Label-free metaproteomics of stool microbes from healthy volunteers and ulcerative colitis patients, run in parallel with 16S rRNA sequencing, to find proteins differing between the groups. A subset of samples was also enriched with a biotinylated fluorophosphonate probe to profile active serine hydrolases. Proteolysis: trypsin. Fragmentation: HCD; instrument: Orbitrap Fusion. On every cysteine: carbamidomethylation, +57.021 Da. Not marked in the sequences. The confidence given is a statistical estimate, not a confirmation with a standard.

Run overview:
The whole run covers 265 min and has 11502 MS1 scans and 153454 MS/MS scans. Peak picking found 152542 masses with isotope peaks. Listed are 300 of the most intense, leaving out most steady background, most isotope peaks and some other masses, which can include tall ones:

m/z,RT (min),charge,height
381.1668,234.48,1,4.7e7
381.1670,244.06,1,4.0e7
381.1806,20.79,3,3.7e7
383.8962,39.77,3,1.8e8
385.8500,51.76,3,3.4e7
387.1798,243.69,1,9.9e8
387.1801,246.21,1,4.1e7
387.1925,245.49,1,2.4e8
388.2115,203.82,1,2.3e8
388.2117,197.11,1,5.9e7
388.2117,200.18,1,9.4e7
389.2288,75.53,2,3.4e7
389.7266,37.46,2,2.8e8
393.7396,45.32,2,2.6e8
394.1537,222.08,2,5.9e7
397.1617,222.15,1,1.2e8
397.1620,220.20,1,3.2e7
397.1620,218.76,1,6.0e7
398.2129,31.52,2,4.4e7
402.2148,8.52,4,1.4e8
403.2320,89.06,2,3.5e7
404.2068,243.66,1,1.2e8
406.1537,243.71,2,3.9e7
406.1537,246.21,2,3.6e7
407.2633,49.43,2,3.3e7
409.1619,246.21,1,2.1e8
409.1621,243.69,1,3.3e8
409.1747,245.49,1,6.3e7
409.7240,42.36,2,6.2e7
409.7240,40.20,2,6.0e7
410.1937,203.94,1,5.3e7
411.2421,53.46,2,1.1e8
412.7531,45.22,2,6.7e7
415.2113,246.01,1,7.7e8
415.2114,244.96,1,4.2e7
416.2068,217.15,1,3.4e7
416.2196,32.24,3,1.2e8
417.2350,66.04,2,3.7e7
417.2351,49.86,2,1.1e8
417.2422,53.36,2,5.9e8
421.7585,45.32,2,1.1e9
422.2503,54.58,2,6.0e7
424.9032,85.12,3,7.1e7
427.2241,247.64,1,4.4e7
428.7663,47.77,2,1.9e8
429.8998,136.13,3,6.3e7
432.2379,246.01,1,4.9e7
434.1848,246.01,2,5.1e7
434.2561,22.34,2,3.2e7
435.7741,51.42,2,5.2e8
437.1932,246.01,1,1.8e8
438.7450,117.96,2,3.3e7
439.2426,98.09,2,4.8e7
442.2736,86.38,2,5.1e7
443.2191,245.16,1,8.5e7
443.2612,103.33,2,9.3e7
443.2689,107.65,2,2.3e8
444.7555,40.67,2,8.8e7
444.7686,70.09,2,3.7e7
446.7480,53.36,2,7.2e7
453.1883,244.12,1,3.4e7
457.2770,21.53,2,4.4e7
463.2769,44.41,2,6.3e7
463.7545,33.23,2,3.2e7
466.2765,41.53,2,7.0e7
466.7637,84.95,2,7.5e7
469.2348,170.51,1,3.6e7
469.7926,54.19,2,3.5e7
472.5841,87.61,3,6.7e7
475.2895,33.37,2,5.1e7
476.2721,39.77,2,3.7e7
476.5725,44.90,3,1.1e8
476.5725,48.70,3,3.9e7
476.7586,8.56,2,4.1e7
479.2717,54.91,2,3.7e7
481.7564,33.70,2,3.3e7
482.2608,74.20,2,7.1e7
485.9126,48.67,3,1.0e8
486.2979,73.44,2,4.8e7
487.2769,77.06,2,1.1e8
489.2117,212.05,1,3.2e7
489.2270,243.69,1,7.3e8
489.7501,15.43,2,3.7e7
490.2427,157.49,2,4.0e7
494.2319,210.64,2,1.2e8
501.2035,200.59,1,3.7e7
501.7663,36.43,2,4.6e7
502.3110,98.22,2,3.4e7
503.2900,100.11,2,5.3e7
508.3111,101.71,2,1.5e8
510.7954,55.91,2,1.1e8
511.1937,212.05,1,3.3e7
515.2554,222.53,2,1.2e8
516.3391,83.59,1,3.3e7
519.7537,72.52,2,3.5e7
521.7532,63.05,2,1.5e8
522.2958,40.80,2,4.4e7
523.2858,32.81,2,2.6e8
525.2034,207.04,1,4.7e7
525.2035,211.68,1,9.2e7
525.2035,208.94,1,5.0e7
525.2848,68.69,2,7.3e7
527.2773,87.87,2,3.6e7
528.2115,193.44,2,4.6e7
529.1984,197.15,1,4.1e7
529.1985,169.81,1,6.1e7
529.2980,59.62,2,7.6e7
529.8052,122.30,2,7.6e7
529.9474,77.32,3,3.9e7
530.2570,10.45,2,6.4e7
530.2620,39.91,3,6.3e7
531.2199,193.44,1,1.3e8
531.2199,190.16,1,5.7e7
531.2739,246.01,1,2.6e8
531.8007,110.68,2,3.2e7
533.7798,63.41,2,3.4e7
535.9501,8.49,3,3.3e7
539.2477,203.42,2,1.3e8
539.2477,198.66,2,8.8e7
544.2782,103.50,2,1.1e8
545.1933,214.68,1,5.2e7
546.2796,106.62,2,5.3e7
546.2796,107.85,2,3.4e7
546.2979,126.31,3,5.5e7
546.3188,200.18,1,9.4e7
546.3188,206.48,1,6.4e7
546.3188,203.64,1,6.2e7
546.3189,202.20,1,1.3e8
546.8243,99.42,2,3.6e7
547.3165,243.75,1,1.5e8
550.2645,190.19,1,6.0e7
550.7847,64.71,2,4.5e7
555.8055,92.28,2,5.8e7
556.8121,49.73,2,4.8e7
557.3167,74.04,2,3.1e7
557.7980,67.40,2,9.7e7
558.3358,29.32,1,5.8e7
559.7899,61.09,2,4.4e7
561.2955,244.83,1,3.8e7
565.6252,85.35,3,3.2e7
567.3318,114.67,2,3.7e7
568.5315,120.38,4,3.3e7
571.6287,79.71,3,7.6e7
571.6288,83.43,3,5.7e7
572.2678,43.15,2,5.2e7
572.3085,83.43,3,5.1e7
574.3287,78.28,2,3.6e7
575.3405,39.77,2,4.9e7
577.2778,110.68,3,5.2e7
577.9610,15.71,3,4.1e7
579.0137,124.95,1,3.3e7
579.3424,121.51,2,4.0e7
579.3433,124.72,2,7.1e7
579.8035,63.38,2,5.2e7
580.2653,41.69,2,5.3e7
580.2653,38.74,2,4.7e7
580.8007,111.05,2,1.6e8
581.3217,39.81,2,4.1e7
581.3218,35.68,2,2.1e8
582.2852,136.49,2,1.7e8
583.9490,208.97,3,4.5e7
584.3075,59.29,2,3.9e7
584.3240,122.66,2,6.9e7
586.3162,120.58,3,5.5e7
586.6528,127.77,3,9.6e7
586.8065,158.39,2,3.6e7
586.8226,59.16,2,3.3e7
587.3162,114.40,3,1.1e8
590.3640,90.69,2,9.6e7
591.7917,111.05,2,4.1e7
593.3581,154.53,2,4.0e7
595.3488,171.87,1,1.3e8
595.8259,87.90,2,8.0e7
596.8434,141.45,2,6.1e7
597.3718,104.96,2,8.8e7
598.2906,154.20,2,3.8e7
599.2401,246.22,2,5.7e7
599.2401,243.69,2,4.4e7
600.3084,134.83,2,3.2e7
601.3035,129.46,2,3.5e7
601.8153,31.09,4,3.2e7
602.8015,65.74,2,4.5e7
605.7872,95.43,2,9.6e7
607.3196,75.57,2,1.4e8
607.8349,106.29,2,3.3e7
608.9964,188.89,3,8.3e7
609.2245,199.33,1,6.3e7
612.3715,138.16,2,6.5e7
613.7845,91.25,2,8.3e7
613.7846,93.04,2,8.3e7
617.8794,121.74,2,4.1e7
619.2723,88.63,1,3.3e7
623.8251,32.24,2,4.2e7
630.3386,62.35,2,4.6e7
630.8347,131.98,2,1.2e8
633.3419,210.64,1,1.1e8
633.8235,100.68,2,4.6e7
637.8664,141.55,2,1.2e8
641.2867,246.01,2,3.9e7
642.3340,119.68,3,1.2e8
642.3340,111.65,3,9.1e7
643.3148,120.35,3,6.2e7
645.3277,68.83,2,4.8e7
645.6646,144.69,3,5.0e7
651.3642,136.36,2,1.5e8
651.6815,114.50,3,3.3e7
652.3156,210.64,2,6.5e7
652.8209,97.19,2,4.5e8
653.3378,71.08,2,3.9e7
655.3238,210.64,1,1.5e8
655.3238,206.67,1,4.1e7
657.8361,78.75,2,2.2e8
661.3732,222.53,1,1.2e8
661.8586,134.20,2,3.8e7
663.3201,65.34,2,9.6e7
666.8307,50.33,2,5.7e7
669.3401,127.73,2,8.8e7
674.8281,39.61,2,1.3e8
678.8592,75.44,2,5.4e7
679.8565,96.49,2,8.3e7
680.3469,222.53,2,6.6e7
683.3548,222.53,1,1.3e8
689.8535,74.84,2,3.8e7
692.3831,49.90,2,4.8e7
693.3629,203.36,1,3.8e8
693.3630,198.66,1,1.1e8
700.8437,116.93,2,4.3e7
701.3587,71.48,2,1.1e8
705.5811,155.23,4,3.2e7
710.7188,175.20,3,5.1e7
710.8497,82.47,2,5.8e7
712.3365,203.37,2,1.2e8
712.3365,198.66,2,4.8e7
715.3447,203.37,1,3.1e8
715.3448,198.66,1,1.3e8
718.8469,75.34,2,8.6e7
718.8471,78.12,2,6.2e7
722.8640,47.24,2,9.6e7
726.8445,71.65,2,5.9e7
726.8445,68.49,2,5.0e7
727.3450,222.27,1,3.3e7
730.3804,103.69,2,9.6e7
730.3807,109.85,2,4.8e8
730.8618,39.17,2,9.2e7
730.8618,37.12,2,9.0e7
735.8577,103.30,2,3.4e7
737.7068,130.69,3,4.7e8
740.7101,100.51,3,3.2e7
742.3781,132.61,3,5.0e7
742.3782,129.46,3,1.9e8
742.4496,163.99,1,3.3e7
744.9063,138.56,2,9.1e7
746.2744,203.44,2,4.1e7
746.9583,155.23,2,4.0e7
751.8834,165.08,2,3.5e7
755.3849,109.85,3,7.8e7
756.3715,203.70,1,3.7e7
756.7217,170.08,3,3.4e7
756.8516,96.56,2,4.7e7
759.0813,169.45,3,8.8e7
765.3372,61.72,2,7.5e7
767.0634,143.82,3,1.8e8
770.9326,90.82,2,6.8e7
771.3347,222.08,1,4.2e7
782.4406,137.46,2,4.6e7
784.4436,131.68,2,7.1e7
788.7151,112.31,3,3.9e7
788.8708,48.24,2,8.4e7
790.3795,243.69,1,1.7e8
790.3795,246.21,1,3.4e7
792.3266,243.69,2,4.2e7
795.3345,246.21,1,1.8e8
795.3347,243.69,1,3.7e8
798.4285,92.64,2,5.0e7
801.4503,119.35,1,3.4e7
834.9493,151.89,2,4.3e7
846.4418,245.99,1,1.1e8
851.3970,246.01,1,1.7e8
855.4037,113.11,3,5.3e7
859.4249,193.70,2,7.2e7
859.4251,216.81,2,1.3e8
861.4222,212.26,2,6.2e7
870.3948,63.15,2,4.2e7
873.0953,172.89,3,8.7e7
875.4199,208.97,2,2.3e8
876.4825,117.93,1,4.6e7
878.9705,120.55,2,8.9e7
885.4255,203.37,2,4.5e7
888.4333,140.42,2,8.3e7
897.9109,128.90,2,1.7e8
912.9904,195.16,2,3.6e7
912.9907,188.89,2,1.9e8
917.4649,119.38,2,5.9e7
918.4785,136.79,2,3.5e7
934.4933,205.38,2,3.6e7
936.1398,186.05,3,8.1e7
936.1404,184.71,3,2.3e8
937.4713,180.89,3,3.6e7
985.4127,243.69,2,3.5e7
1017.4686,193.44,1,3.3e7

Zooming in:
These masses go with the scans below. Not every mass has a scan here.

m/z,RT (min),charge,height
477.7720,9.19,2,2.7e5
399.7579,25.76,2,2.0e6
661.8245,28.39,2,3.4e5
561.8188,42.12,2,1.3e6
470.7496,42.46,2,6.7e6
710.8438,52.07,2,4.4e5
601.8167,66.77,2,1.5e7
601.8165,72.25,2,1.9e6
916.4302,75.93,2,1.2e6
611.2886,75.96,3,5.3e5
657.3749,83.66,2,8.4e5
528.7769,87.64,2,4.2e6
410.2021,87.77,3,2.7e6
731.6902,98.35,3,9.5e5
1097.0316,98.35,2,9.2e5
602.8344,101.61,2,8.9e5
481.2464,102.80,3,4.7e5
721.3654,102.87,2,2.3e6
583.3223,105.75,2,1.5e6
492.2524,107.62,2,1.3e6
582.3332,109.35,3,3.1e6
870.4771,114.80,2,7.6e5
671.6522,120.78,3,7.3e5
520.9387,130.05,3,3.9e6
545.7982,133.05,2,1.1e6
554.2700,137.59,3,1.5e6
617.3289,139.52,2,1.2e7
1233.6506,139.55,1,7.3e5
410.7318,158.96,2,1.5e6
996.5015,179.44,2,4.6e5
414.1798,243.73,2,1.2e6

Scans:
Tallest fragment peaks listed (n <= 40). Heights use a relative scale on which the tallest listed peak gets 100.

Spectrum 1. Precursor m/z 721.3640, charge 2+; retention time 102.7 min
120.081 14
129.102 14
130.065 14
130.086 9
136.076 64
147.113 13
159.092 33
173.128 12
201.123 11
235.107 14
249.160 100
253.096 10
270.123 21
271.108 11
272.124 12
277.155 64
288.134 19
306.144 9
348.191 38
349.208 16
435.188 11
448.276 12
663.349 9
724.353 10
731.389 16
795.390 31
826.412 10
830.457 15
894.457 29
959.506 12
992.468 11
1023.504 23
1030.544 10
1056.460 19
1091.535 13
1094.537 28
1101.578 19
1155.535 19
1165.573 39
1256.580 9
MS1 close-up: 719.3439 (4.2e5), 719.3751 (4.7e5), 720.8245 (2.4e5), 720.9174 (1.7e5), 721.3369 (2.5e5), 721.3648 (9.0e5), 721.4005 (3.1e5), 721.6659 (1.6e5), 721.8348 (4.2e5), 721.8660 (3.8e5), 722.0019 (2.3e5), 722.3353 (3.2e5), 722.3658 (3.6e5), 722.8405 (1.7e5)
Match: LYAAEVAM(ox)EVTTK, probability 0.99
Annotation: a2+ = 249.160 | b2+ = 277.155 | Y immonium = 136.076 | y11+ = 1165.573 | b3+ = 348.191 | y7+ = 795.390 | y8+ = 894.457 | y10+ = 1094.537 | y9+ = 1023.504 | y11-CH4SO+ = 1101.578 | y3+ = 349.208 | y7-CH4SO+ = 731.389 | y8-CH4SO+ = 830.457 | y1-H2O+ = 129.102 | int. YA = 235.107 | y1+ = 147.113 | y9-CH4SO+ = 959.506 | int. VT-CO = 173.128 | y4+ = 448.276 | int. AAE = 272.124 | int. VT = 201.123 | int. YAAE = 435.188 | y6+ = 724.353 | y10-CH4SO+ = 1030.544 | int. YAA = 306.144 | y1-NH3+ = 130.086

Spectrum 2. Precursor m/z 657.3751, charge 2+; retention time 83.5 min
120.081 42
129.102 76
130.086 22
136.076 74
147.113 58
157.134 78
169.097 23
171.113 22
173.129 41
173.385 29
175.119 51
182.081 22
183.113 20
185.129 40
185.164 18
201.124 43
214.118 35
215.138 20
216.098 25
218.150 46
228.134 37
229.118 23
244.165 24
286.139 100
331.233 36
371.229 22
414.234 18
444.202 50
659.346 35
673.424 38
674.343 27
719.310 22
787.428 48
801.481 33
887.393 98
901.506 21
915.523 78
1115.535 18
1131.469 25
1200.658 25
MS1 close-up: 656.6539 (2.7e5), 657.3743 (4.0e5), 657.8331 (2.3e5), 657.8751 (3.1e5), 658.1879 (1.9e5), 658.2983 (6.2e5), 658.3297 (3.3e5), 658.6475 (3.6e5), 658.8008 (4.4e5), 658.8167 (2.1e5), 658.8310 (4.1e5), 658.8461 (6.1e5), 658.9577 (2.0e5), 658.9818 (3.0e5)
Match: LGDLNQTQILAK, probability 0.99
Annotation: b3+ = 286.139 | y8+ = 915.523 | y1-H2O+ = 129.102 | y1+ = 147.113 | y2+ = 218.150 | y2-NH3+ = 201.124 | y6+ = 673.424 | y3+ = 331.233 | y7+ = 801.481 | y11+ = 1200.658 | y1-NH3+ = 130.086 | b2+ = 171.113

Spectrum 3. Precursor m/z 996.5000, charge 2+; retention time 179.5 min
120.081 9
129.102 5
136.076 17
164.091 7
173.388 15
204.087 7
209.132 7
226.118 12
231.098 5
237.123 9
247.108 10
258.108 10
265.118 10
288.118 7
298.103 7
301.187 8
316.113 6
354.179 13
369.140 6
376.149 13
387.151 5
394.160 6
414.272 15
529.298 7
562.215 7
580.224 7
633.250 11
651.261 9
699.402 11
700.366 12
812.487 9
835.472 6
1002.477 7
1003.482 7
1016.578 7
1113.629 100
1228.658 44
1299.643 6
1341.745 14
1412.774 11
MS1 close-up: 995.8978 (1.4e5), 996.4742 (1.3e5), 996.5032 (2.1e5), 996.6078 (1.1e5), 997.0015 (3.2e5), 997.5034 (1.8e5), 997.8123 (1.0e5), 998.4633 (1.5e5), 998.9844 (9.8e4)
Match: YTEGEAIDPGFLGLDIGPK, probability 0.99
Annotation: y11+ = 1113.629 | y12+ = 1228.658 | Y immonium = 136.076 | y4+ = 414.272 | y13+ = 1341.745 | b3-H2O+ = 376.149 | y14+ = 1412.774 | y7+ = 699.402 | b6-H2O+ = 633.250 | b2-H2O+ = 247.108 | b2+ = 265.118 | int. GEA = 258.108 | b6+ = 651.261 | y8+ = 812.487 | F immonium = 120.081 | a2+ = 237.123 | y3+ = 301.187 | y5+ = 529.298 | b5-H2O+ = 562.215 | b5+ = 580.224 | int. TEG = 288.118 | y10+ = 1016.578 | int. EGE-H2O = 298.103 | int. EGE = 316.113 | b3+ = 394.160 | int. EGEA = 387.151 | y1-H2O+ = 129.102 | int. TE = 231.098

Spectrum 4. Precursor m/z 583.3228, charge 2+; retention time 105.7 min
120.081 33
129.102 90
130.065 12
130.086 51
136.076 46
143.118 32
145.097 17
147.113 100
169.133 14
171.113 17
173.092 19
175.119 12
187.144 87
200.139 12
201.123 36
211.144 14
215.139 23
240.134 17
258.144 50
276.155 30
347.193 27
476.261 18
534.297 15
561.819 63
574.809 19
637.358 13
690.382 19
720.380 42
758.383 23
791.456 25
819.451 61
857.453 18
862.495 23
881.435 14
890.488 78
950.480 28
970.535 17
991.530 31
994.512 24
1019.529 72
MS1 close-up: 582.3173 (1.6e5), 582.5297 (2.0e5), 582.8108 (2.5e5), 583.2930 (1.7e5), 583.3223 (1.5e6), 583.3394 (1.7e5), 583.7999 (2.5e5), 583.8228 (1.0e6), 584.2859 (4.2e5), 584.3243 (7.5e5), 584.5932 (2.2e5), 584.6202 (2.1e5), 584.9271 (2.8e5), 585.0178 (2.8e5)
Match: (carb)-LYRPFVAEK, probability 0.85
Annotation: y1+ = 147.113 | a1+ = 129.102 | b7+ = 890.488 | b8+ = 1019.529 | b6+ = 819.451 | y1-NH3+ = 130.086 | y2-H2O+ = 258.144 | Y immonium = 136.076 | b5+ = 720.380 | F immonium = 120.081 | int. VA-CO = 143.118 | y8-H2O+ = 991.530 | y2+ = 276.155 | y3+ = 347.193 | a6+ = 791.456 | a7+ = 862.495 | prec-NH3++ = 574.809 | y6+ = 690.382 | b3+ = 476.261 | int. VA = 171.113

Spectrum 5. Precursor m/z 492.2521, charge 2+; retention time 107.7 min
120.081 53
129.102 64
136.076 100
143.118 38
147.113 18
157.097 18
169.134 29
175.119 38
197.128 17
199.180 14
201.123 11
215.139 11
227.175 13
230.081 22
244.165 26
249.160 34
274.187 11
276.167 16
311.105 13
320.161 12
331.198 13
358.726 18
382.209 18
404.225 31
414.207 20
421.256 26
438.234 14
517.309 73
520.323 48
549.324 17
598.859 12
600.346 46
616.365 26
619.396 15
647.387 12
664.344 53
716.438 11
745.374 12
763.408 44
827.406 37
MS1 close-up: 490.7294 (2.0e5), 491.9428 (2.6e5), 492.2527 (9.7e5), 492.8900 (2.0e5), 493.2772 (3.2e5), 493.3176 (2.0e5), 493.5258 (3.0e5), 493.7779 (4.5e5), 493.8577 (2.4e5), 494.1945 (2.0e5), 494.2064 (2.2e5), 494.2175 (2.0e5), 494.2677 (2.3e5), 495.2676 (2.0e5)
Match: (carb)-LYM(ox)LQTR, probability 0.85
Annotation: Y immonium = 136.076 | y4+ = 517.309 | a1+ = 129.102 | y5+ = 664.344 | y5-CH4SO+ = 600.346 | y6-CH4SO+ = 763.408 | y1+ = 175.119 | y6+ = 827.406 | y3+ = 404.225 | y6++ = 414.207 | b1+ = 157.097 | y6-CH4SO++ = 382.209 | y2+ = 276.167 | int. YM(ox) = 311.105 | b2+ = 320.161

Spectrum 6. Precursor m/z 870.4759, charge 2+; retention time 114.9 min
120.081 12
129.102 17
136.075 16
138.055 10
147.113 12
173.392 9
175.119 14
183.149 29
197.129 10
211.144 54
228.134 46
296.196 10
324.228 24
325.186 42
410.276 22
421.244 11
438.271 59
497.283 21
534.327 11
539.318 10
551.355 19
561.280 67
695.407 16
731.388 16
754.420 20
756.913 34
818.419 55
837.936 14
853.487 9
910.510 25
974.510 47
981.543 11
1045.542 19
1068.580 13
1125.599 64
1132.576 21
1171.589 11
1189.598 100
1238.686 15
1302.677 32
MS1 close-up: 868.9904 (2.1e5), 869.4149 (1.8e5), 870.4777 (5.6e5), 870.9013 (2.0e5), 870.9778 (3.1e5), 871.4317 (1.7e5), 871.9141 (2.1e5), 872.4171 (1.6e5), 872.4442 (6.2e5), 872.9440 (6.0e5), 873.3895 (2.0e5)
Match: INPLIGSAGVSAVPM(ox)AAR, probability 0.99
Annotation: y13+ = 1189.598 | y5+ = 561.280 | y13-CH4SO+ = 1125.599 | b4+ = 438.271 | y8+ = 818.419 | int. PL = 211.144 | y10+ = 974.510 | b2+ = 228.134 | b3+ = 325.186 | y16++ = 756.913 | y14+ = 1302.677 | int. PL-CO = 183.149 | y10-CH4SO+ = 910.510 | int. PLI = 324.228 | a4+ = 410.276 | y12+ = 1132.576 | y5-CH4SO+ = 497.283 | y8-CH4SO+ = 754.420 | y11+ = 1045.542 | b5+ = 551.355 | y7+ = 731.388 | b7+ = 695.407 | y14-CH4SO+ = 1238.686 | y1+ = 175.119 | y12-CH4SO+ = 1068.580 | b4-NH3+ = 421.244 | b5-NH3+ = 534.327 | y13-H2O+ = 1171.589 | y11-CH4SO+ = 981.543 | int. PLIGSA = 539.318 | int. VP = 197.129 | y9-CH4SO+ = 853.487

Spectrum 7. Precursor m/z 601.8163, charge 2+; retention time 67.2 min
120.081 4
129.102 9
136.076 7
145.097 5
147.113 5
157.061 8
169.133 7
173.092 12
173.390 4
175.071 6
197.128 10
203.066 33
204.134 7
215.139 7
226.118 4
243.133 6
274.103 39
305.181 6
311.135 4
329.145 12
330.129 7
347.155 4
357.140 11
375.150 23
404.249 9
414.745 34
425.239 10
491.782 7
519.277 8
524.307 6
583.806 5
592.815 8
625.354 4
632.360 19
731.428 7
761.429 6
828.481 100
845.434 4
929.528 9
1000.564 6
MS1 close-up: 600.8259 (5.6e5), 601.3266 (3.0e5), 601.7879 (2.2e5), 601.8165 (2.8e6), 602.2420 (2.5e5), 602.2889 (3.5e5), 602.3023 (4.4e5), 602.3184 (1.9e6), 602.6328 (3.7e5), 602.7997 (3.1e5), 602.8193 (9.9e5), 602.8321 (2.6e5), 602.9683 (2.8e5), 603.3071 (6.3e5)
Match: SDATPVLDVTGK, probability 0.99
Annotation: y8+ = 828.481 | b3+ = 274.103 | y8++ = 414.745 | b2+ = 203.066 | b4+ = 375.150 | y6+ = 632.360 | int. AT = 173.092 | b4-H2O+ = 357.140 | int. PVLD = 425.239 | int. PV = 197.128 | y1-H2O+ = 129.102 | y9+ = 929.528 | y4+ = 404.249 | y5+ = 519.277 | prec-H2O++ = 592.815 | y10-H2O++ = 491.782 | y7+ = 731.428 | y2+ = 204.134 | int. PV-CO = 169.133 | y3+ = 305.181 | y10+ = 1000.564 | int. PVLDV = 524.307 | a2+ = 175.071 | y1+ = 147.113 | int. AT-CO = 145.097 | int. PVLDVT = 625.354 | a4+ = 347.155

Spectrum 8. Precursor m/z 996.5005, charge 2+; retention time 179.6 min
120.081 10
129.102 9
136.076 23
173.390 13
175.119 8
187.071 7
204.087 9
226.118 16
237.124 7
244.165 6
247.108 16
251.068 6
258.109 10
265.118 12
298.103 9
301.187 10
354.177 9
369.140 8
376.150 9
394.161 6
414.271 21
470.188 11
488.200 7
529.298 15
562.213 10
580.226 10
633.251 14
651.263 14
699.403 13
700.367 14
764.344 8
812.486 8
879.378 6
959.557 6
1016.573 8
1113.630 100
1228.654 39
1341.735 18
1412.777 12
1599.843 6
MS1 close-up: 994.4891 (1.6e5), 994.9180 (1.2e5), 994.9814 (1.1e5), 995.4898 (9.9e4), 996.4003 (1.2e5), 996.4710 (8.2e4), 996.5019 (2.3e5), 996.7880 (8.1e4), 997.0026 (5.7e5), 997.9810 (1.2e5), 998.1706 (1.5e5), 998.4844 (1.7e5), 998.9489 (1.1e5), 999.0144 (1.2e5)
Same precursor as scan 3 and at about the same time. Shared peaks include scan 3's y5+, y7+, y8+, y10+, y11+, y12+, y13+ and y14+.
Match: YTEGEAIDPGFLGLDIGPK, probability 0.99
Annotation: y11+ = 1113.630 | y12+ = 1228.654 | Y immonium = 136.076 | y4+ = 414.271 | y13+ = 1341.735 | b2-H2O+ = 247.108 | y5+ = 529.298 | b6-H2O+ = 633.251 | b6+ = 651.263 | y7+ = 699.403 | b2+ = 265.118 | y14+ = 1412.777 | y3+ = 301.187 | b5-H2O+ = 562.213 | F immonium = 120.081 | b5+ = 580.226 | int. GEA = 258.109 | y1-H2O+ = 129.102 | b3-H2O+ = 376.150 | y8+ = 812.486 | y10+ = 1016.573 | b7+ = 764.344 | a2+ = 237.124 | int. EG = 187.071 | y2+ = 244.165 | b3+ = 394.161 | y9+ = 959.557 | b8+ = 879.378

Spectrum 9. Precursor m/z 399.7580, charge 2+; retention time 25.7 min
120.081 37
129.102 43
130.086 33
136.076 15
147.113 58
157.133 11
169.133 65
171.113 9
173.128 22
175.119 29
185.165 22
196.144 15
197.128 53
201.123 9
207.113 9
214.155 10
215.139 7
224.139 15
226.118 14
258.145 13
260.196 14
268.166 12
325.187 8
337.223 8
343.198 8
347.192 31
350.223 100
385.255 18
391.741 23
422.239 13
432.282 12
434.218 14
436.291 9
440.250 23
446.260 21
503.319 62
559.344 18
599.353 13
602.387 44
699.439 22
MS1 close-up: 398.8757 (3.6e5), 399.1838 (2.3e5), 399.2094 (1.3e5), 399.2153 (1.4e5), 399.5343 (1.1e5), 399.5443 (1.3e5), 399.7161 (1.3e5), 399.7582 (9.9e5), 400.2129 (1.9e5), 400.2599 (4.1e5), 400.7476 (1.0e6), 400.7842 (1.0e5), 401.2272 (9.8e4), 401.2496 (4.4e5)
Match: VPVATAIK, probability 0.95
Annotation: y7++ = 350.223 | a2+ = 169.133 | y5+ = 503.319 | y1+ = 147.113 | b2+ = 197.128 | y6+ = 602.387 | y1-H2O+ = 129.102 | y1-NH3+ = 130.086 | int. PVATA = 440.250 | y7+ = 699.439 | y2+ = 260.196 | int. PVA = 268.166 | y4+ = 432.282 | int. VA = 171.113 | int. VATA = 343.198

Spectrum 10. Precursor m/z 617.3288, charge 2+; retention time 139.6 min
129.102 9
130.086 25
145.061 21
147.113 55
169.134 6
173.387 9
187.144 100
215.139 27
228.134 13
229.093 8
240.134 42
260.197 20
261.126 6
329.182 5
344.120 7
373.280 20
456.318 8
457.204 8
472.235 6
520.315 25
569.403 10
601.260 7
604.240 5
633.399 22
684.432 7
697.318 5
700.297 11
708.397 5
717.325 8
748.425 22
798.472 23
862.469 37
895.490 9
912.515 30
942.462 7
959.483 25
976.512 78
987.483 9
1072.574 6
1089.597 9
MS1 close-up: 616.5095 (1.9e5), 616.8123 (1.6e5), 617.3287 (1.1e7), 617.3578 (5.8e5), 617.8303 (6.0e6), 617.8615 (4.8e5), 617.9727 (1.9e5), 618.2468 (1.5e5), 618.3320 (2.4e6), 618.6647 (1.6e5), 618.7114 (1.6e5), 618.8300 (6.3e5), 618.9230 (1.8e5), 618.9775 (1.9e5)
Match: (carb)-TLNNDIM(ox)LIK, probability 0.90
Annotation: y8+ = 976.512 | y1+ = 147.113 | b2-H2O+ = 240.134 | y7+ = 862.469 | y8-CH4SO+ = 912.515 | y1-NH3+ = 130.086 | y8-NH3+ = 959.483 | y4+ = 520.315 | y7-CH4SO+ = 798.472 | y6+ = 748.425 | y5+ = 633.399 | b1+ = 145.061 | y2+ = 260.197 | y3+ = 373.280 | int. LN = 228.134 | y5-CH4SO+ = 569.403 | y1-H2O+ = 129.102 | y9+ = 1089.597 | y4-CH4SO+ = 456.318 | int. LNND = 457.204 | int. NN = 229.093 | y6-CH4SO+ = 684.432 | b5+ = 601.260 | int. NND = 344.120 | y9-NH3+ = 1072.574 | int. IM(ox) = 261.126 | b6-NH3+ = 697.318

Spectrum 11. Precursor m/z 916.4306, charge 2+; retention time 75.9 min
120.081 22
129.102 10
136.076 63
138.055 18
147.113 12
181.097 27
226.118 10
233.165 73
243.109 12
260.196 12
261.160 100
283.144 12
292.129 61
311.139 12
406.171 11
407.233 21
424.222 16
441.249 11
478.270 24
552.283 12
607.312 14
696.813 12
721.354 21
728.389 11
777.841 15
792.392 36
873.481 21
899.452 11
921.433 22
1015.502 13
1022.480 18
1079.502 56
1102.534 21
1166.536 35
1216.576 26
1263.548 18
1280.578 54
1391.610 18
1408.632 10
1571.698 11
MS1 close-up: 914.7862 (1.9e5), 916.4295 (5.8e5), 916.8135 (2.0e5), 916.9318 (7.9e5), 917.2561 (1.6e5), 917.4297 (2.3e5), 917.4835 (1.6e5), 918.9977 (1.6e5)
Match: IFYQNSGTEANEAM(ox)IK, probability 0.99
Annotation: b2+ = 261.160 | a2+ = 233.165 | Y immonium = 136.076 | int. YQ = 292.129 | y10+ = 1079.502 | y12+ = 1280.578 | y7+ = 792.392 | y11+ = 1166.536 | y12-CH4SO+ = 1216.576 | y4+ = 478.270 | F immonium = 120.081 | y8+ = 921.433 | y6+ = 721.354 | y11-CH4SO+ = 1102.534 | y3+ = 407.233 | y9+ = 1022.480 | y13-NH3+ = 1391.610 | y12-NH3+ = 1263.548 | b3+ = 424.222 | y14-NH3++ = 777.841 | y5+ = 607.312 | y10-CH4SO+ = 1015.502 | y2+ = 260.196 | int. FY = 311.139 | int. FY-CO = 283.144 | y1+ = 147.113 | int. QN = 243.109 | b4+ = 552.283 | y14+ = 1571.698 | y7-CH4SO+ = 728.389 | int. YQN = 406.171 | y13+ = 1408.632 | y1-H2O+ = 129.102

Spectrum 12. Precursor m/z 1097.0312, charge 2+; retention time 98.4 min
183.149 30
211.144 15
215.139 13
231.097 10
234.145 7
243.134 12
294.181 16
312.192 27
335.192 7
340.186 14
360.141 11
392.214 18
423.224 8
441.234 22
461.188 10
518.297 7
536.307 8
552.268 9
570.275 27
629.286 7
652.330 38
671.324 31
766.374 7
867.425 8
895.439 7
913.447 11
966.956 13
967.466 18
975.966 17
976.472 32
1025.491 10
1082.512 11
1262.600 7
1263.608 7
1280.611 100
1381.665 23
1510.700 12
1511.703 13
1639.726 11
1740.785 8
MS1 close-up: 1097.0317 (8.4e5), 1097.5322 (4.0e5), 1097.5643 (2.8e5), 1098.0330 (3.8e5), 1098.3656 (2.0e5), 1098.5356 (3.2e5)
Match: ELPITEETPTGGTTNPYGTSK, probability 0.99
Annotation: y13+ = 1280.611 | y6+ = 652.330 | y19++ M+1 = 976.472 | int. PITEET = 671.324 | int. LP-CO = 183.149 | a3+ = 312.192 | int. PITEE = 570.275 | y14+ = 1381.665 | int. PITE = 441.234 | y4+ = 392.214 | y19-H2O++ M+1 = 967.466 | y19++ = 975.966 | int. LP = 211.144 | b3+ = 340.186 | y15+ M+1 = 1511.703 | a2+ = 215.139 | y19-H2O++ = 966.956 | b2+ = 243.134 | y15+ = 1510.700 | y11+ = 1082.512 | int. TEE = 360.141 | b8+ = 913.447 | int. TEET = 461.188 | int. TE = 231.097 | y10+ = 1025.491 | y17+ = 1740.785 | y8+ = 867.425 | b5-H2O+ = 536.307 | y2+ = 234.145 | y7+ = 766.374 | b8-H2O+ = 895.439 | y3+ = 335.192 | y13-H2O+ M+1 = 1263.608 | y13-H2O+ = 1262.600

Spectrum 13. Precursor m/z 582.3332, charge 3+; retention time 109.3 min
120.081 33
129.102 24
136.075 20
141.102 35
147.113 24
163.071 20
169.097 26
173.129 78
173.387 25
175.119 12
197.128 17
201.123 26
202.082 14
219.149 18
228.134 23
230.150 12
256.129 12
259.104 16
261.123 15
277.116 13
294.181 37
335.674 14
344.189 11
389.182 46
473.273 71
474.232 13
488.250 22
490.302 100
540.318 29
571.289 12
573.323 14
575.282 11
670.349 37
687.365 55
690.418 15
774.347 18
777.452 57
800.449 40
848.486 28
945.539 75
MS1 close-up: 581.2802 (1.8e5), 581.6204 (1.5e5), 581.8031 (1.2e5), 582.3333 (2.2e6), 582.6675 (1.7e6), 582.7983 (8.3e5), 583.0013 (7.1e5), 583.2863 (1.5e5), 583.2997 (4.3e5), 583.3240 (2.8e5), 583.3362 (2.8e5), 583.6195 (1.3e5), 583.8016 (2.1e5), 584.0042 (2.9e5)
Match: SKEEIVIPASTVPVFK with an M+1 precursor, probability 0.99
Annotation: y4+ = 490.302 | y9+ = 945.539 | y9++ = 473.273 | y7+ = 777.452 | y2+ = 294.181 | F immonium = 120.081 | y8+ = 848.486 | y1-H2O+ = 129.102 | y1+ = 147.113 | y3++ = 197.128 | y6+ = 690.418 | int. PAS = 256.129

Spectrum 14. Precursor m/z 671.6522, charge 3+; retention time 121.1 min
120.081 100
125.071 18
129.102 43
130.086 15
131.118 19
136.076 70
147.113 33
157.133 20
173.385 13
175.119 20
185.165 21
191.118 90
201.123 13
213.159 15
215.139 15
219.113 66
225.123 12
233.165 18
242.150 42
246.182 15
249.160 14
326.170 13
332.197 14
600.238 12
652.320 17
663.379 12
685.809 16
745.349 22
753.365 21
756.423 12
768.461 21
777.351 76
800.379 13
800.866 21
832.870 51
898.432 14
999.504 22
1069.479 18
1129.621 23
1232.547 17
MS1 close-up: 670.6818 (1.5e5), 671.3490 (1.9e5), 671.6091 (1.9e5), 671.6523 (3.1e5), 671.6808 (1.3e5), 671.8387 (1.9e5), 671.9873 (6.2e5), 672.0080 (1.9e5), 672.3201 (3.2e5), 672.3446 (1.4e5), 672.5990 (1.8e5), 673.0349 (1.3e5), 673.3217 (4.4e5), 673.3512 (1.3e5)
Match: AFLQPSHYDADEVM(ox)FVK, probability 0.90
Annotation: F immonium = 120.081 | a2+ = 191.118 | y13++ = 777.351 | Y immonium = 136.076 | b2+ = 219.113 | y14-NH3++ = 832.870 | y1-H2O+ = 129.102 | int. LQ = 242.150 | y1+ = 147.113 | y13-CH4SO++ = 745.349 | y9+ = 1069.479 | y10+ = 1232.547 | y1-NH3+ = 130.086 | y2+ = 246.182 | b3+ = 332.197 | int. PSHYD = 600.238

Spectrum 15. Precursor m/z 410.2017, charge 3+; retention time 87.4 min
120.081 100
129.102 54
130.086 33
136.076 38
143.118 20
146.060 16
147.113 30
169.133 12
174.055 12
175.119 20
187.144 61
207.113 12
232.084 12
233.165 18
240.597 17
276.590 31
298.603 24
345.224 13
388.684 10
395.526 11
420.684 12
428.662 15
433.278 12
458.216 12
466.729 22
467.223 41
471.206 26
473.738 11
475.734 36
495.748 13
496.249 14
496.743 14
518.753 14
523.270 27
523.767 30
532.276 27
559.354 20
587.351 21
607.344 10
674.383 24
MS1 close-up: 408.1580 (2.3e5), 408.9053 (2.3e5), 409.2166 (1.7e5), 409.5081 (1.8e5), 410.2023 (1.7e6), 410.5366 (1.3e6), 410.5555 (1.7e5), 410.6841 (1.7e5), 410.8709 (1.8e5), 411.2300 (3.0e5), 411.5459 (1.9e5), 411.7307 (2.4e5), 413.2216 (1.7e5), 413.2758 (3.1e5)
Match: no peptide assigned

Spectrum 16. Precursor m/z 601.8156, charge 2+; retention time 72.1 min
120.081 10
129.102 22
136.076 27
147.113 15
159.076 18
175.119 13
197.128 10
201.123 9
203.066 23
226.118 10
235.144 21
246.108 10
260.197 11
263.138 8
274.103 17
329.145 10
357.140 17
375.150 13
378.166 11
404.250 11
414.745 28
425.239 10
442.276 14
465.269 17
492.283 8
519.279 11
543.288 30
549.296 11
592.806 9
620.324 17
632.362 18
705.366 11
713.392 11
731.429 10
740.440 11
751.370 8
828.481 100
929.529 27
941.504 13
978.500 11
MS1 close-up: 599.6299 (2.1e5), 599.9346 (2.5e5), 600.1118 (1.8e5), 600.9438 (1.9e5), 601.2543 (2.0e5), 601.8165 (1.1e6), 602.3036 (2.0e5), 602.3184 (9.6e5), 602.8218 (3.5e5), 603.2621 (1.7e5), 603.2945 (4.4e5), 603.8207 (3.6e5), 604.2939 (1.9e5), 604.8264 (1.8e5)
Same precursor as scan 7, but 5 min later. Shared peaks include scan 7's y1+, y4+, y5+, y6+, y7+, y8+, y8++ and y9+.
Match: SDATPVLDVTGK, probability 0.99
Annotation: y8+ = 828.481 | y8++ = 414.745 | y9+ = 929.529 | b2+ = 203.066 | y1-H2O+ = 129.102 | y6+ = 632.362 | int. TG = 159.076 | b3+ = 274.103 | b4-H2O+ = 357.140 | y9++ = 465.269 | y1+ = 147.113 | b4+ = 375.150 | y5+ = 519.279 | y4+ = 404.250 | y11-H2O++ = 549.296 | a3+ = 246.108 | int. PV = 197.128 | int. PVLD = 425.239 | y7+ = 731.429 | int. VT = 201.123 | prec-H2O++ = 592.806

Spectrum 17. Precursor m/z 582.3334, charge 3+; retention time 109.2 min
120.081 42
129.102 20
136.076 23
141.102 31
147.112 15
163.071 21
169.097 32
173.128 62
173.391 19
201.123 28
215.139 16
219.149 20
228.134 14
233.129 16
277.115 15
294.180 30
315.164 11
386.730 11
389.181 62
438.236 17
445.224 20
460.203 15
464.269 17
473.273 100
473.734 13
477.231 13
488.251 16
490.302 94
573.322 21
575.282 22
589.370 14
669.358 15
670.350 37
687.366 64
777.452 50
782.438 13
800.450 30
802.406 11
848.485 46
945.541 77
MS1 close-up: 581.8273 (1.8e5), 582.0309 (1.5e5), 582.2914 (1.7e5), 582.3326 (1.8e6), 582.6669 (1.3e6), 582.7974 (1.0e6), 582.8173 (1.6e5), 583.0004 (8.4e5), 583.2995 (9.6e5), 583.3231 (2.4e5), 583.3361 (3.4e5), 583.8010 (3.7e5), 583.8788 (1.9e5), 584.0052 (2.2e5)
Match: SKEEIVIPASTVPVFK with an M+1 precursor, probability 0.90
Annotation: y9++ = 473.273 | y4+ = 490.302 | y9+ = 945.541 | int. TV-CO = 173.128 | y7+ = 777.452 | y8+ = 848.485 | F immonium = 120.081 | int. PA = 169.097 | int. PA-CO = 141.102 | y2+ = 294.180 | int. TV = 201.123 | y1-H2O+ = 129.102 | y9-H2O++ = 464.269 | y1+ = 147.112 | y5+ = 589.370

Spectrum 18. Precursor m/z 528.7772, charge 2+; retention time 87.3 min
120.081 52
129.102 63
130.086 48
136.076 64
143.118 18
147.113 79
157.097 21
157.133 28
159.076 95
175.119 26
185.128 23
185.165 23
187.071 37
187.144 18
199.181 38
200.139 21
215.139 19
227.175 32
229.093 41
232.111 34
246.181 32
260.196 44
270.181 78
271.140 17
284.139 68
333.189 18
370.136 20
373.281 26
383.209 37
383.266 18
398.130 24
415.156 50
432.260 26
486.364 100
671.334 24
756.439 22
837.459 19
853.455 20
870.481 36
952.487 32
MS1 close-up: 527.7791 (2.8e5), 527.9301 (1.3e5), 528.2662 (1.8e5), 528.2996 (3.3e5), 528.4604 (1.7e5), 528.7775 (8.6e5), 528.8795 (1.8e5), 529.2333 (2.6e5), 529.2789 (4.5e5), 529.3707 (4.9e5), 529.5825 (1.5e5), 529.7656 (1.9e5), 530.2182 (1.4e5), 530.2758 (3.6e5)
Match: DANNIPWVK, probability 0.99
Annotation: a2+ = 159.076 | y1+ = 147.113 | y1-H2O+ = 129.102 | b4+ = 415.156 | y1-NH3+ = 130.086 | b2+ = 187.071 | int. PWV = 383.209 | y7+ = 870.481 | y2+ = 246.181 | y3+ = 432.260 | b4-NH3+ = 398.130 | y6+ = 756.439 | y7-NH3+ = 853.455

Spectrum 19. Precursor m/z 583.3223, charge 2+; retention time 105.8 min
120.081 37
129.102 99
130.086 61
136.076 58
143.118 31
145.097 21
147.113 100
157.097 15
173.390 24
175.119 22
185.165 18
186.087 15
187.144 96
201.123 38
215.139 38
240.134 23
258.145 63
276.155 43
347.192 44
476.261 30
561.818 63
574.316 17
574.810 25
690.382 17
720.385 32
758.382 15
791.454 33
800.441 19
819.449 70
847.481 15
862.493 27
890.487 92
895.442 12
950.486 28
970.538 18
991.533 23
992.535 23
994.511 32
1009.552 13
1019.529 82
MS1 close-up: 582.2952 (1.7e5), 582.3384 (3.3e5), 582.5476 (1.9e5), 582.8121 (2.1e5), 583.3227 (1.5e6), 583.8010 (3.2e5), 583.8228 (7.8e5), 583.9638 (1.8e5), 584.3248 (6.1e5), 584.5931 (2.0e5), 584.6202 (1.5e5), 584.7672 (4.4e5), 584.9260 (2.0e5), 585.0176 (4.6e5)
Same precursor as scan 4 and at about the same time. The peaks in common include that scan's b5+, b6+, b7+, b8+, y1+, y2+, y3+ and y6+.
Match: (carb)-LYRPFVAEK, probability 0.90
Annotation: y1+ = 147.113 | a1+ = 129.102 | b7+ = 890.487 | b8+ = 1019.529 | b6+ = 819.449 | y2-H2O+ = 258.145 | y1-NH3+ = 130.086 | Y immonium = 136.076 | y3+ = 347.192 | y2+ = 276.155 | F immonium = 120.081 | a6+ = 791.454 | b5+ = 720.385 | b3+ = 476.261 | a7+ = 862.493 | prec-NH3++ = 574.810 | y8-H2O+ M+1 = 992.535 | y8-H2O+ = 991.533 | prec-H2O++ = 574.316 | y6+ = 690.382 | b1+ = 157.097 | y8+ = 1009.552

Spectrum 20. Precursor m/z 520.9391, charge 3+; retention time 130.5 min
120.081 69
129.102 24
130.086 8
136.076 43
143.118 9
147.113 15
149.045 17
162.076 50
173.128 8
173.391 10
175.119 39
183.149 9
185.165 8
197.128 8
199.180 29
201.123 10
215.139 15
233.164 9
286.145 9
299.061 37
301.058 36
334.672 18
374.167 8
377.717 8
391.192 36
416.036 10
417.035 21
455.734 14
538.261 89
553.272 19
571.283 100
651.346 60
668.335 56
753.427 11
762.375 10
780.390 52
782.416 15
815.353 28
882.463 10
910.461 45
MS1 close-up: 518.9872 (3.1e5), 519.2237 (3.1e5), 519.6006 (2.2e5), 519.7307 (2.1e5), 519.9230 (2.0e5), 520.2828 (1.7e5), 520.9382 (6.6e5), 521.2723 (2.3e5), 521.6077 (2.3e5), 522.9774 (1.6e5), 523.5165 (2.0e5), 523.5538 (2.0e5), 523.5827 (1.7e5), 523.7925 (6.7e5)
Match: IREGDPLEIFTDR, probability 0.99
Annotation: b5+ = 571.283 | y4+ = 538.261 | F immonium = 120.081 | y5+ = 651.346 | b6+ = 668.335 | y6+ = 780.390 | b8+ = 910.461 | y1+ = 175.119 | y3+ = 391.192 | b6++ = 334.672 | b8++ = 455.734 | y6-H2O+ = 762.375 | a8+ = 882.463 | b5++ = 286.145 | y3-NH3+ = 374.167

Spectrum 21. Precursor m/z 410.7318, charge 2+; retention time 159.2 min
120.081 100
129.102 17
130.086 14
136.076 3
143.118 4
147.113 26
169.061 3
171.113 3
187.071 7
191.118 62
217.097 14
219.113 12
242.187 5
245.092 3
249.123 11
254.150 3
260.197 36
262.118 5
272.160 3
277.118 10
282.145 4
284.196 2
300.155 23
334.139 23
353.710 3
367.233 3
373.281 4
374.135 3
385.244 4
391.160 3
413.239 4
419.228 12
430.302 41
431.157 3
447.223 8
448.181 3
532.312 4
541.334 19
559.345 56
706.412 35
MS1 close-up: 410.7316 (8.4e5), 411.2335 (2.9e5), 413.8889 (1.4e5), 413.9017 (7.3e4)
Match: (carb)-AFEGLLK, probability 0.85
Annotation: F immonium = 120.081 | y5+ = 559.345 | y4+ = 430.302 | y2+ = 260.197 | y6+ = 706.412 | y1+ = 147.113 | int. EGL = 300.155 | int. FEG = 334.139 | y5-H2O+ = 541.334 | y1-H2O+ = 129.102 | y1-NH3+ = 130.086 | int. FE-CO = 249.123 | int. FE = 277.118 | int. FEGL = 447.223 | int. EG = 187.071 | y2-H2O+ = 242.187 | b2+ = 262.118 | int. GL-CO = 143.118 | int. EGL-H2O = 282.145 | y3+ = 373.281 | int. EGLL = 413.239 | b3+ = 391.160 | int. GL = 171.113 | y6++ = 353.710 | b4+ = 448.181 | int. EG-H2O = 169.061 | int. GLL = 284.196

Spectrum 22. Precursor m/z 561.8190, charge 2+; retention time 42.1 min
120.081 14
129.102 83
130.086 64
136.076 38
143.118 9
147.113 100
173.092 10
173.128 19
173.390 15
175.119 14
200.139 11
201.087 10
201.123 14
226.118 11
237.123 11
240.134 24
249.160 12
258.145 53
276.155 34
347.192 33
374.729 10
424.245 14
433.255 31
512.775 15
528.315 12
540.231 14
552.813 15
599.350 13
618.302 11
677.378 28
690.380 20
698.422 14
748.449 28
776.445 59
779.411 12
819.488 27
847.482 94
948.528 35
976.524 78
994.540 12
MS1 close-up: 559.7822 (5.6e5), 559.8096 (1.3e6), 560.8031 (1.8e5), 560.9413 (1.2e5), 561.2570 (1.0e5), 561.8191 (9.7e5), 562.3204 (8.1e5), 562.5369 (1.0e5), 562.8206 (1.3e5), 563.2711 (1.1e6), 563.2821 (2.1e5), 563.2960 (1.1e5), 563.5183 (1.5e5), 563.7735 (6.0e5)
Relative to scan 19, the neutral mass is about 43.01 Da lighter. Recurring here: that scan's y1+, y2+, y3+ and y6+. Shifted by that mass: scan 19's b3+ to 433.255, b5+ to 677.378, b6+ to 776.445, b7+ to 847.482, b8+ to 976.524.
Match: LYRPFVAEK, probability 0.99
Annotation: y1+ = 147.113 | b7+ = 847.482 | y1-H2O+ = 129.102 | b8+ = 976.524 | y1-NH3+ = 130.086 | b6+ = 776.445 | y2-H2O+ = 258.145 | Y immonium = 136.076 | a8+ = 948.528 | y2+ = 276.155 | y3+ = 347.192 | b3+ = 433.255 | a6+ = 748.449 | b5+ = 677.378 | a7+ = 819.488 | y6+ = 690.380 | prec-H2O++ = 552.813 | b7++ = 424.245 | F immonium = 120.081 | a2+ = 249.160 | int. AE-CO = 173.092 | int. AE = 201.087

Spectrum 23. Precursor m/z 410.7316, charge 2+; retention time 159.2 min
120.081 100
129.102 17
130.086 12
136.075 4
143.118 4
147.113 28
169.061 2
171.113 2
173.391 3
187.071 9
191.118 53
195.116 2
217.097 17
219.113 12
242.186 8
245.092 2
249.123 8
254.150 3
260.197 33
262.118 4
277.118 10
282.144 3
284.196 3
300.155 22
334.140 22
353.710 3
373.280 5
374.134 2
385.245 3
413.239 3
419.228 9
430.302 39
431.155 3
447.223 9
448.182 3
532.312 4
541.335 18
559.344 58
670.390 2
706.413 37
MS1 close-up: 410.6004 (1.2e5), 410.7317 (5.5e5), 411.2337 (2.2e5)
Same precursor as scan 21 and at about the same time. The peaks in common include scan 21's b4+, y1+, y2+, y3+, y4+, y5+, y6+ and y6++.
Match: (carb)-AFEGLLK, probability 0.80
Annotation: F immonium = 120.081 | y5+ = 559.344 | y4+ = 430.302 | y6+ = 706.413 | y2+ = 260.197 | y1+ = 147.113 | int. FEG = 334.140 | int. EGL = 300.155 | y5-H2O+ = 541.335 | y1-H2O+ = 129.102 | y1-NH3+ = 130.086 | int. FE = 277.118 | int. EG = 187.071 | int. FEGL = 447.223 | int. FE-CO = 249.123 | y2-H2O+ = 242.186 | y3+ = 373.280 | b2+ = 262.118 | int. GL-CO = 143.118 | int. EGL-H2O = 282.144 | b4+ = 448.182 | int. GLL = 284.196 | int. EGLL = 413.239 | y6++ = 353.710 | int. GL = 171.113 | int. EG-H2O = 169.061

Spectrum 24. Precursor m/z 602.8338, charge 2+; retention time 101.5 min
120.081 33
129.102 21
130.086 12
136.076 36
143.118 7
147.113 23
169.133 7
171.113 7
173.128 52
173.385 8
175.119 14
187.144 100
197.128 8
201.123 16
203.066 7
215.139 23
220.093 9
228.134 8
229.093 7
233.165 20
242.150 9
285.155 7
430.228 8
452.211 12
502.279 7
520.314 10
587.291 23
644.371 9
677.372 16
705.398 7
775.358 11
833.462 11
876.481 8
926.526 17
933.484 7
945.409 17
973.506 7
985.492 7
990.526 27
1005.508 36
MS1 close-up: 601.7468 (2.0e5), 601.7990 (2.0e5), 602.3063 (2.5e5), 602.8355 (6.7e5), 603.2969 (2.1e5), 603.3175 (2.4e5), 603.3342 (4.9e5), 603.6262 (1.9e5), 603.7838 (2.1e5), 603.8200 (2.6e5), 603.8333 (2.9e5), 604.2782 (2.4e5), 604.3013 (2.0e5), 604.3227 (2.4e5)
Match: no peptide assigned

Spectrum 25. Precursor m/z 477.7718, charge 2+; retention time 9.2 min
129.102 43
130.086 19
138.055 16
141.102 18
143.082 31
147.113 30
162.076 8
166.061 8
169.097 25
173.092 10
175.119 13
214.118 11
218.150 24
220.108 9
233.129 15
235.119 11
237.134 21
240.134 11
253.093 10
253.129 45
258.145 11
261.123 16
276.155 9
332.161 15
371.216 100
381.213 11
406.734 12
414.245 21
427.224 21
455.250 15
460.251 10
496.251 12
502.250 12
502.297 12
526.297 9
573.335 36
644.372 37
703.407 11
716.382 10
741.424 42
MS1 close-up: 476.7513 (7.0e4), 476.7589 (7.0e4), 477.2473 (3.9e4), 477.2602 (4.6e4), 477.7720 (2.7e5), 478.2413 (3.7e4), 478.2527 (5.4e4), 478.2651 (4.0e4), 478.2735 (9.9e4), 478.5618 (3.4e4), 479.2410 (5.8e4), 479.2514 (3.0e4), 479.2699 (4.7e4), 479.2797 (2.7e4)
Match: AAPAAAGAGAVK, probability 0.95
Annotation: y1-H2O+ = 129.102 | y8+ = 644.372 | y7+ = 573.335 | b2+ = 143.082 | y1+ = 147.113 | y1-NH3+ = 130.086 | y6+ = 502.297 | y10++ = 406.734 | b3+ = 240.134 | int. AAA = 214.118

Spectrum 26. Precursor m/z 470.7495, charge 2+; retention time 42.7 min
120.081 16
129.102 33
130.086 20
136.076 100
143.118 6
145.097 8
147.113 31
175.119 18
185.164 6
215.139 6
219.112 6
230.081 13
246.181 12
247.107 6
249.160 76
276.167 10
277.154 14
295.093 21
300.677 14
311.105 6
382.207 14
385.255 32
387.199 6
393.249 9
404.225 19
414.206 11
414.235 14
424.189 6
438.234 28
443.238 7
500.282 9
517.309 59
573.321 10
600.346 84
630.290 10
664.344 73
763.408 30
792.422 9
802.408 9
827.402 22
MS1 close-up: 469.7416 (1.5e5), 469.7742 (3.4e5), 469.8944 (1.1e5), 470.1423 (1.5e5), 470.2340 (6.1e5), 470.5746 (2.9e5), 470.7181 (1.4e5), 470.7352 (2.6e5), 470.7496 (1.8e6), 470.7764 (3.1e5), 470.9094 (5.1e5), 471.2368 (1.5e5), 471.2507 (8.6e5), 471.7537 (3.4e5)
Relative to scan 5, the neutral mass is about 43.01 Da lighter. Recurring here: scan 5's y1+, y2+, y3+, y4+, y5+, y6+ and y6++. Shifted by that mass: that scan's b2+ to 277.154.
Match: LYM(ox)LQTR, probability 0.99
Annotation: Y immonium = 136.076 | y5-CH4SO+ = 600.346 | a2+ = 249.160 | y5+ = 664.344 | y4+ = 517.309 | y6-CH4SO+ = 763.408 | y6+ = 827.402 | y3+ = 404.225 | y1+ = 175.119 | y6-CH4SO++ = 382.207 | b2+ = 277.154 | y6++ = 414.206 | y2+ = 276.167 | y4-NH3+ = 500.282 | int. YM(ox) = 311.105 | b3+ = 424.189 | y3-NH3+ = 387.199

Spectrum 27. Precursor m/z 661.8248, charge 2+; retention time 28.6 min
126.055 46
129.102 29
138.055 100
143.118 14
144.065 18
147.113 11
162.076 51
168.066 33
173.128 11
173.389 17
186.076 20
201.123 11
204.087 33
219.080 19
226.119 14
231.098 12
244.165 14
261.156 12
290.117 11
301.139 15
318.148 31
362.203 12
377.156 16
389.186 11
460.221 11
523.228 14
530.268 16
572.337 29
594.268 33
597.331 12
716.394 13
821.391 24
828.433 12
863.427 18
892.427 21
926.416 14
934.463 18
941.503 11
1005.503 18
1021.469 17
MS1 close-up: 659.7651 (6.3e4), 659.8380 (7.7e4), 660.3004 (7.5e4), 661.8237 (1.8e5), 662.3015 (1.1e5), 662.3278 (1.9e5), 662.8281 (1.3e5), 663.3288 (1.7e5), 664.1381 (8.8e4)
Match: AVM(ox)AAM(ox)GSPLTNK, probability 0.99
Annotation: b3+ = 318.148 | y5+ = 572.337 | y1-H2O+ = 129.102 | y8+ = 863.427 | y9+ = 934.463 | y10+ = 1005.503 | a2+ = 143.118 | y7+ = 716.394 | y3+ = 362.203 | y2+ = 261.156 | y1+ = 147.113 | b5+ = 460.221 | int. M(ox)AA = 290.117 | b4+ = 389.186 | y10-CH4SO+ = 941.503

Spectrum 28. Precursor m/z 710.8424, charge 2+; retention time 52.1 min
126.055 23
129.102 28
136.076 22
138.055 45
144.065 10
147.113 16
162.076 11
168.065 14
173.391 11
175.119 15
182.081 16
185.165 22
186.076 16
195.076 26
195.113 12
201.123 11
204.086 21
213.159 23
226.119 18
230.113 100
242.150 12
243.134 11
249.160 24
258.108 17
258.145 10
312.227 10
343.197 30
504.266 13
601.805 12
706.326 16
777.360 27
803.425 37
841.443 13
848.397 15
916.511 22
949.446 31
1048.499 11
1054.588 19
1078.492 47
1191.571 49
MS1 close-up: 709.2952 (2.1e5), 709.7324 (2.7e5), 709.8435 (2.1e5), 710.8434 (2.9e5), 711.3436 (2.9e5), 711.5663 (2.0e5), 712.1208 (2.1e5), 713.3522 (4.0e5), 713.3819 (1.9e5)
Match: TQIETAASDVEEK, probability 0.99
Annotation: b2+ = 230.113 | y11+ = 1191.571 | y10+ = 1078.492 | y9+ = 949.446 | b3+ = 343.197 | y1-H2O+ = 129.102 | y7+ = 777.360 | y6+ = 706.326 | y1+ = 147.113 | y8+ = 848.397 | y4+ = 504.266 | int. QI = 242.150 | int. IE = 243.134 | y2-H2O+ = 258.145

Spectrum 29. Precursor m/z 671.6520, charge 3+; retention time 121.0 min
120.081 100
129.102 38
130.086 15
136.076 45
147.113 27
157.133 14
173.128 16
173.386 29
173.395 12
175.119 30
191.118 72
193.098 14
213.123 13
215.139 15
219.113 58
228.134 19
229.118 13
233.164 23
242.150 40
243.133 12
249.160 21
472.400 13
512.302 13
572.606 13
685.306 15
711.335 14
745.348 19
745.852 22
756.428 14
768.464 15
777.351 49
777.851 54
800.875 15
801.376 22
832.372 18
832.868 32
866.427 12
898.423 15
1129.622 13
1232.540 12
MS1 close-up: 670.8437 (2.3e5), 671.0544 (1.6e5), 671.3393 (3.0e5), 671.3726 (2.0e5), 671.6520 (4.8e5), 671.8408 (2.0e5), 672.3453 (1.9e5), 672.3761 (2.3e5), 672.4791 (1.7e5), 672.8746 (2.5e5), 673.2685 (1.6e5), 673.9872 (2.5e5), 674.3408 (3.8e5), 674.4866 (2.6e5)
The same precursor as scan 14 and at about the same time. The peaks in common include scan 14's b2+, y1+, y10+ and y13++.
Match: AFLQPSHYDADEVM(ox)FVK, probability 0.90
Annotation: F immonium = 120.081 | a2+ = 191.118 | b2+ = 219.113 | y13++ M+1 = 777.851 | y13++ = 777.351 | Y immonium = 136.076 | int. LQ = 242.150 | y1-H2O+ = 129.102 | y14-NH3++ = 832.868 | y1+ = 147.113 | y13-CH4SO++ M+1 = 745.852 | y13-CH4SO++ = 745.348 | y14-H2O++ = 832.372 | y11++ = 685.306 | y1-NH3+ = 130.086 | int. EV = 229.118 | y10+ = 1232.540

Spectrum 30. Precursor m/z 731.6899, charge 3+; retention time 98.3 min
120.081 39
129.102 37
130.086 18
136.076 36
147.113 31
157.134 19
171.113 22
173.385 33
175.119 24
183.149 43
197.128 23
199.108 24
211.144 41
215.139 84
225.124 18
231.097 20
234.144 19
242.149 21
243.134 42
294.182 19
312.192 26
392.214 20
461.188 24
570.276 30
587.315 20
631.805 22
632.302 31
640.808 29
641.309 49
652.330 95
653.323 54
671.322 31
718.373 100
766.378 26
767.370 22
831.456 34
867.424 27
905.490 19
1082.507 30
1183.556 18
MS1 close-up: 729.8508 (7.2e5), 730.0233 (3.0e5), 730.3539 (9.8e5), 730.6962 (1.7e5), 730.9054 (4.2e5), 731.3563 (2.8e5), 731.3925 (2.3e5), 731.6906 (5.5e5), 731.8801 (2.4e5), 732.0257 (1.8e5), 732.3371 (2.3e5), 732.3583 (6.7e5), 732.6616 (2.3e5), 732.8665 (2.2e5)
The same neutral mass as scan 12, at another charge and at about the same time. Recurring here: that scan's b2+, y2+, y4+, y6+, y7+, y8+ and y11+.
Match: ELPITEETPTGGTTNPYGTSK, probability 0.99
Annotation: y6+ = 652.330 | a2+ = 215.139 | int. LP-CO = 183.149 | b2+ = 243.134 | int. LP = 211.144 | y1-H2O+ = 129.102 | Y immonium = 136.076 | y13-H2O++ M+1 = 632.302 | y1+ = 147.113 | int. PITEET = 671.322 | int. PITEE = 570.276 | y11+ = 1082.507 | y13++ = 640.808 | y8+ = 867.424 | a3+ = 312.192 | y7+ = 766.378 | int. TP = 199.108 | int. TEET = 461.188 | int. TP-CO = 171.113 | y13-H2O++ = 631.805 | y4+ = 392.214 | int. TE = 231.097 | y2+ = 234.144 | y1-NH3+ = 130.086 | b2-H2O+ = 225.124 | y12+ = 1183.556

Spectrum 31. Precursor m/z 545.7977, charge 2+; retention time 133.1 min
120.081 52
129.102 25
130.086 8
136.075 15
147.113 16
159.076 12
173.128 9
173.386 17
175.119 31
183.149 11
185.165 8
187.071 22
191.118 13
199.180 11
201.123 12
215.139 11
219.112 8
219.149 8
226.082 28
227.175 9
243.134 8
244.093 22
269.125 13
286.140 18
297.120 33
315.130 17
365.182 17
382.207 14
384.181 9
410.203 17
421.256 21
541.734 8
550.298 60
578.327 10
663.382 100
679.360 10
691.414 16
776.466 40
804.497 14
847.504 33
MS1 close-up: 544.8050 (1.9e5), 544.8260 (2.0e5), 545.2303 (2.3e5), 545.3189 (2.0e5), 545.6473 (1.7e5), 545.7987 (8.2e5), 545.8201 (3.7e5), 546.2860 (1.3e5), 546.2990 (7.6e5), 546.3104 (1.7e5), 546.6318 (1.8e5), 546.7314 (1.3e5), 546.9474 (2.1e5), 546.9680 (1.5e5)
Match: ENALLEFVR, probability 0.99
Annotation: y5+ = 663.382 | y4+ = 550.298 | F immonium = 120.081 | y6+ = 776.466 | b3-H2O+ = 297.120 | y7+ = 847.504 | y1+ = 175.119 | b2-H2O+ = 226.082 | b2+ = 244.093 | y3+ = 421.256 | b4-H2O+ = 410.203 | b3+ = 315.130 | int. LL-CO = 199.180 | int. LE-CO = 215.139 | int. LL = 227.175 | int. LE = 243.134
Probable second peptide in the scan: DAVLLVFANK, charge 2, m/z 545.32; its peaks: y1+ = 147.113 | b2+ = 187.071 | b3+ = 286.140 | y5+ = 578.327 | y6+ = 691.414 | y7+ = 804.497

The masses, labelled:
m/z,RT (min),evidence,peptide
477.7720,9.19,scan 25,AAPAAAGAGAVK
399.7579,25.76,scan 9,VPVATAIK
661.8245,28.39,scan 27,AVM(ox)AAM(ox)GSPLTNK
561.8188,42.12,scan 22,LYRPFVAEK
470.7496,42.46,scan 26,LYM(ox)LQTR
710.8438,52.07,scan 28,TQIETAASDVEEK
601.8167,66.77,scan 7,SDATPVLDVTGK
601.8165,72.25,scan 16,SDATPVLDVTGK
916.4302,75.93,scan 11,IFYQNSGTEANEAM(ox)IK
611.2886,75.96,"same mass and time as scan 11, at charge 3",IFYQNSGTEANEAM(ox)IK
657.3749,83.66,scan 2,LGDLNQTQILAK
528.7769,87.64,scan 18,DANNIPWVK
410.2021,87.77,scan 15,no label
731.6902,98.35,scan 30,ELPITEETPTGGTTNPYGTSK
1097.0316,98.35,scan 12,ELPITEETPTGGTTNPYGTSK
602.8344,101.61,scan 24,no label
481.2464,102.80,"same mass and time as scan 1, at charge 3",LYAAEVAM(ox)EVTTK
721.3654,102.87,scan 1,LYAAEVAM(ox)EVTTK
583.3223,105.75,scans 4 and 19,(carb)-LYRPFVAEK
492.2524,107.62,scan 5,(carb)-LYM(ox)LQTR
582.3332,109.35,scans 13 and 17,SKEEIVIPASTVPVFK with an M+1 precursor
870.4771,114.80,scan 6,INPLIGSAGVSAVPM(ox)AAR
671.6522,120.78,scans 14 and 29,AFLQPSHYDADEVM(ox)FVK
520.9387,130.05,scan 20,IREGDPLEIFTDR
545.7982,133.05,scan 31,ENALLEFVR
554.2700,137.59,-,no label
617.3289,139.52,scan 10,(carb)-TLNNDIM(ox)LIK
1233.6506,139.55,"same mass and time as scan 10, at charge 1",(carb)-TLNNDIM(ox)LIK
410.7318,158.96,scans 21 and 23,(carb)-AFEGLLK
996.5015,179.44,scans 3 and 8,YTEGEAIDPGFLGLDIGPK
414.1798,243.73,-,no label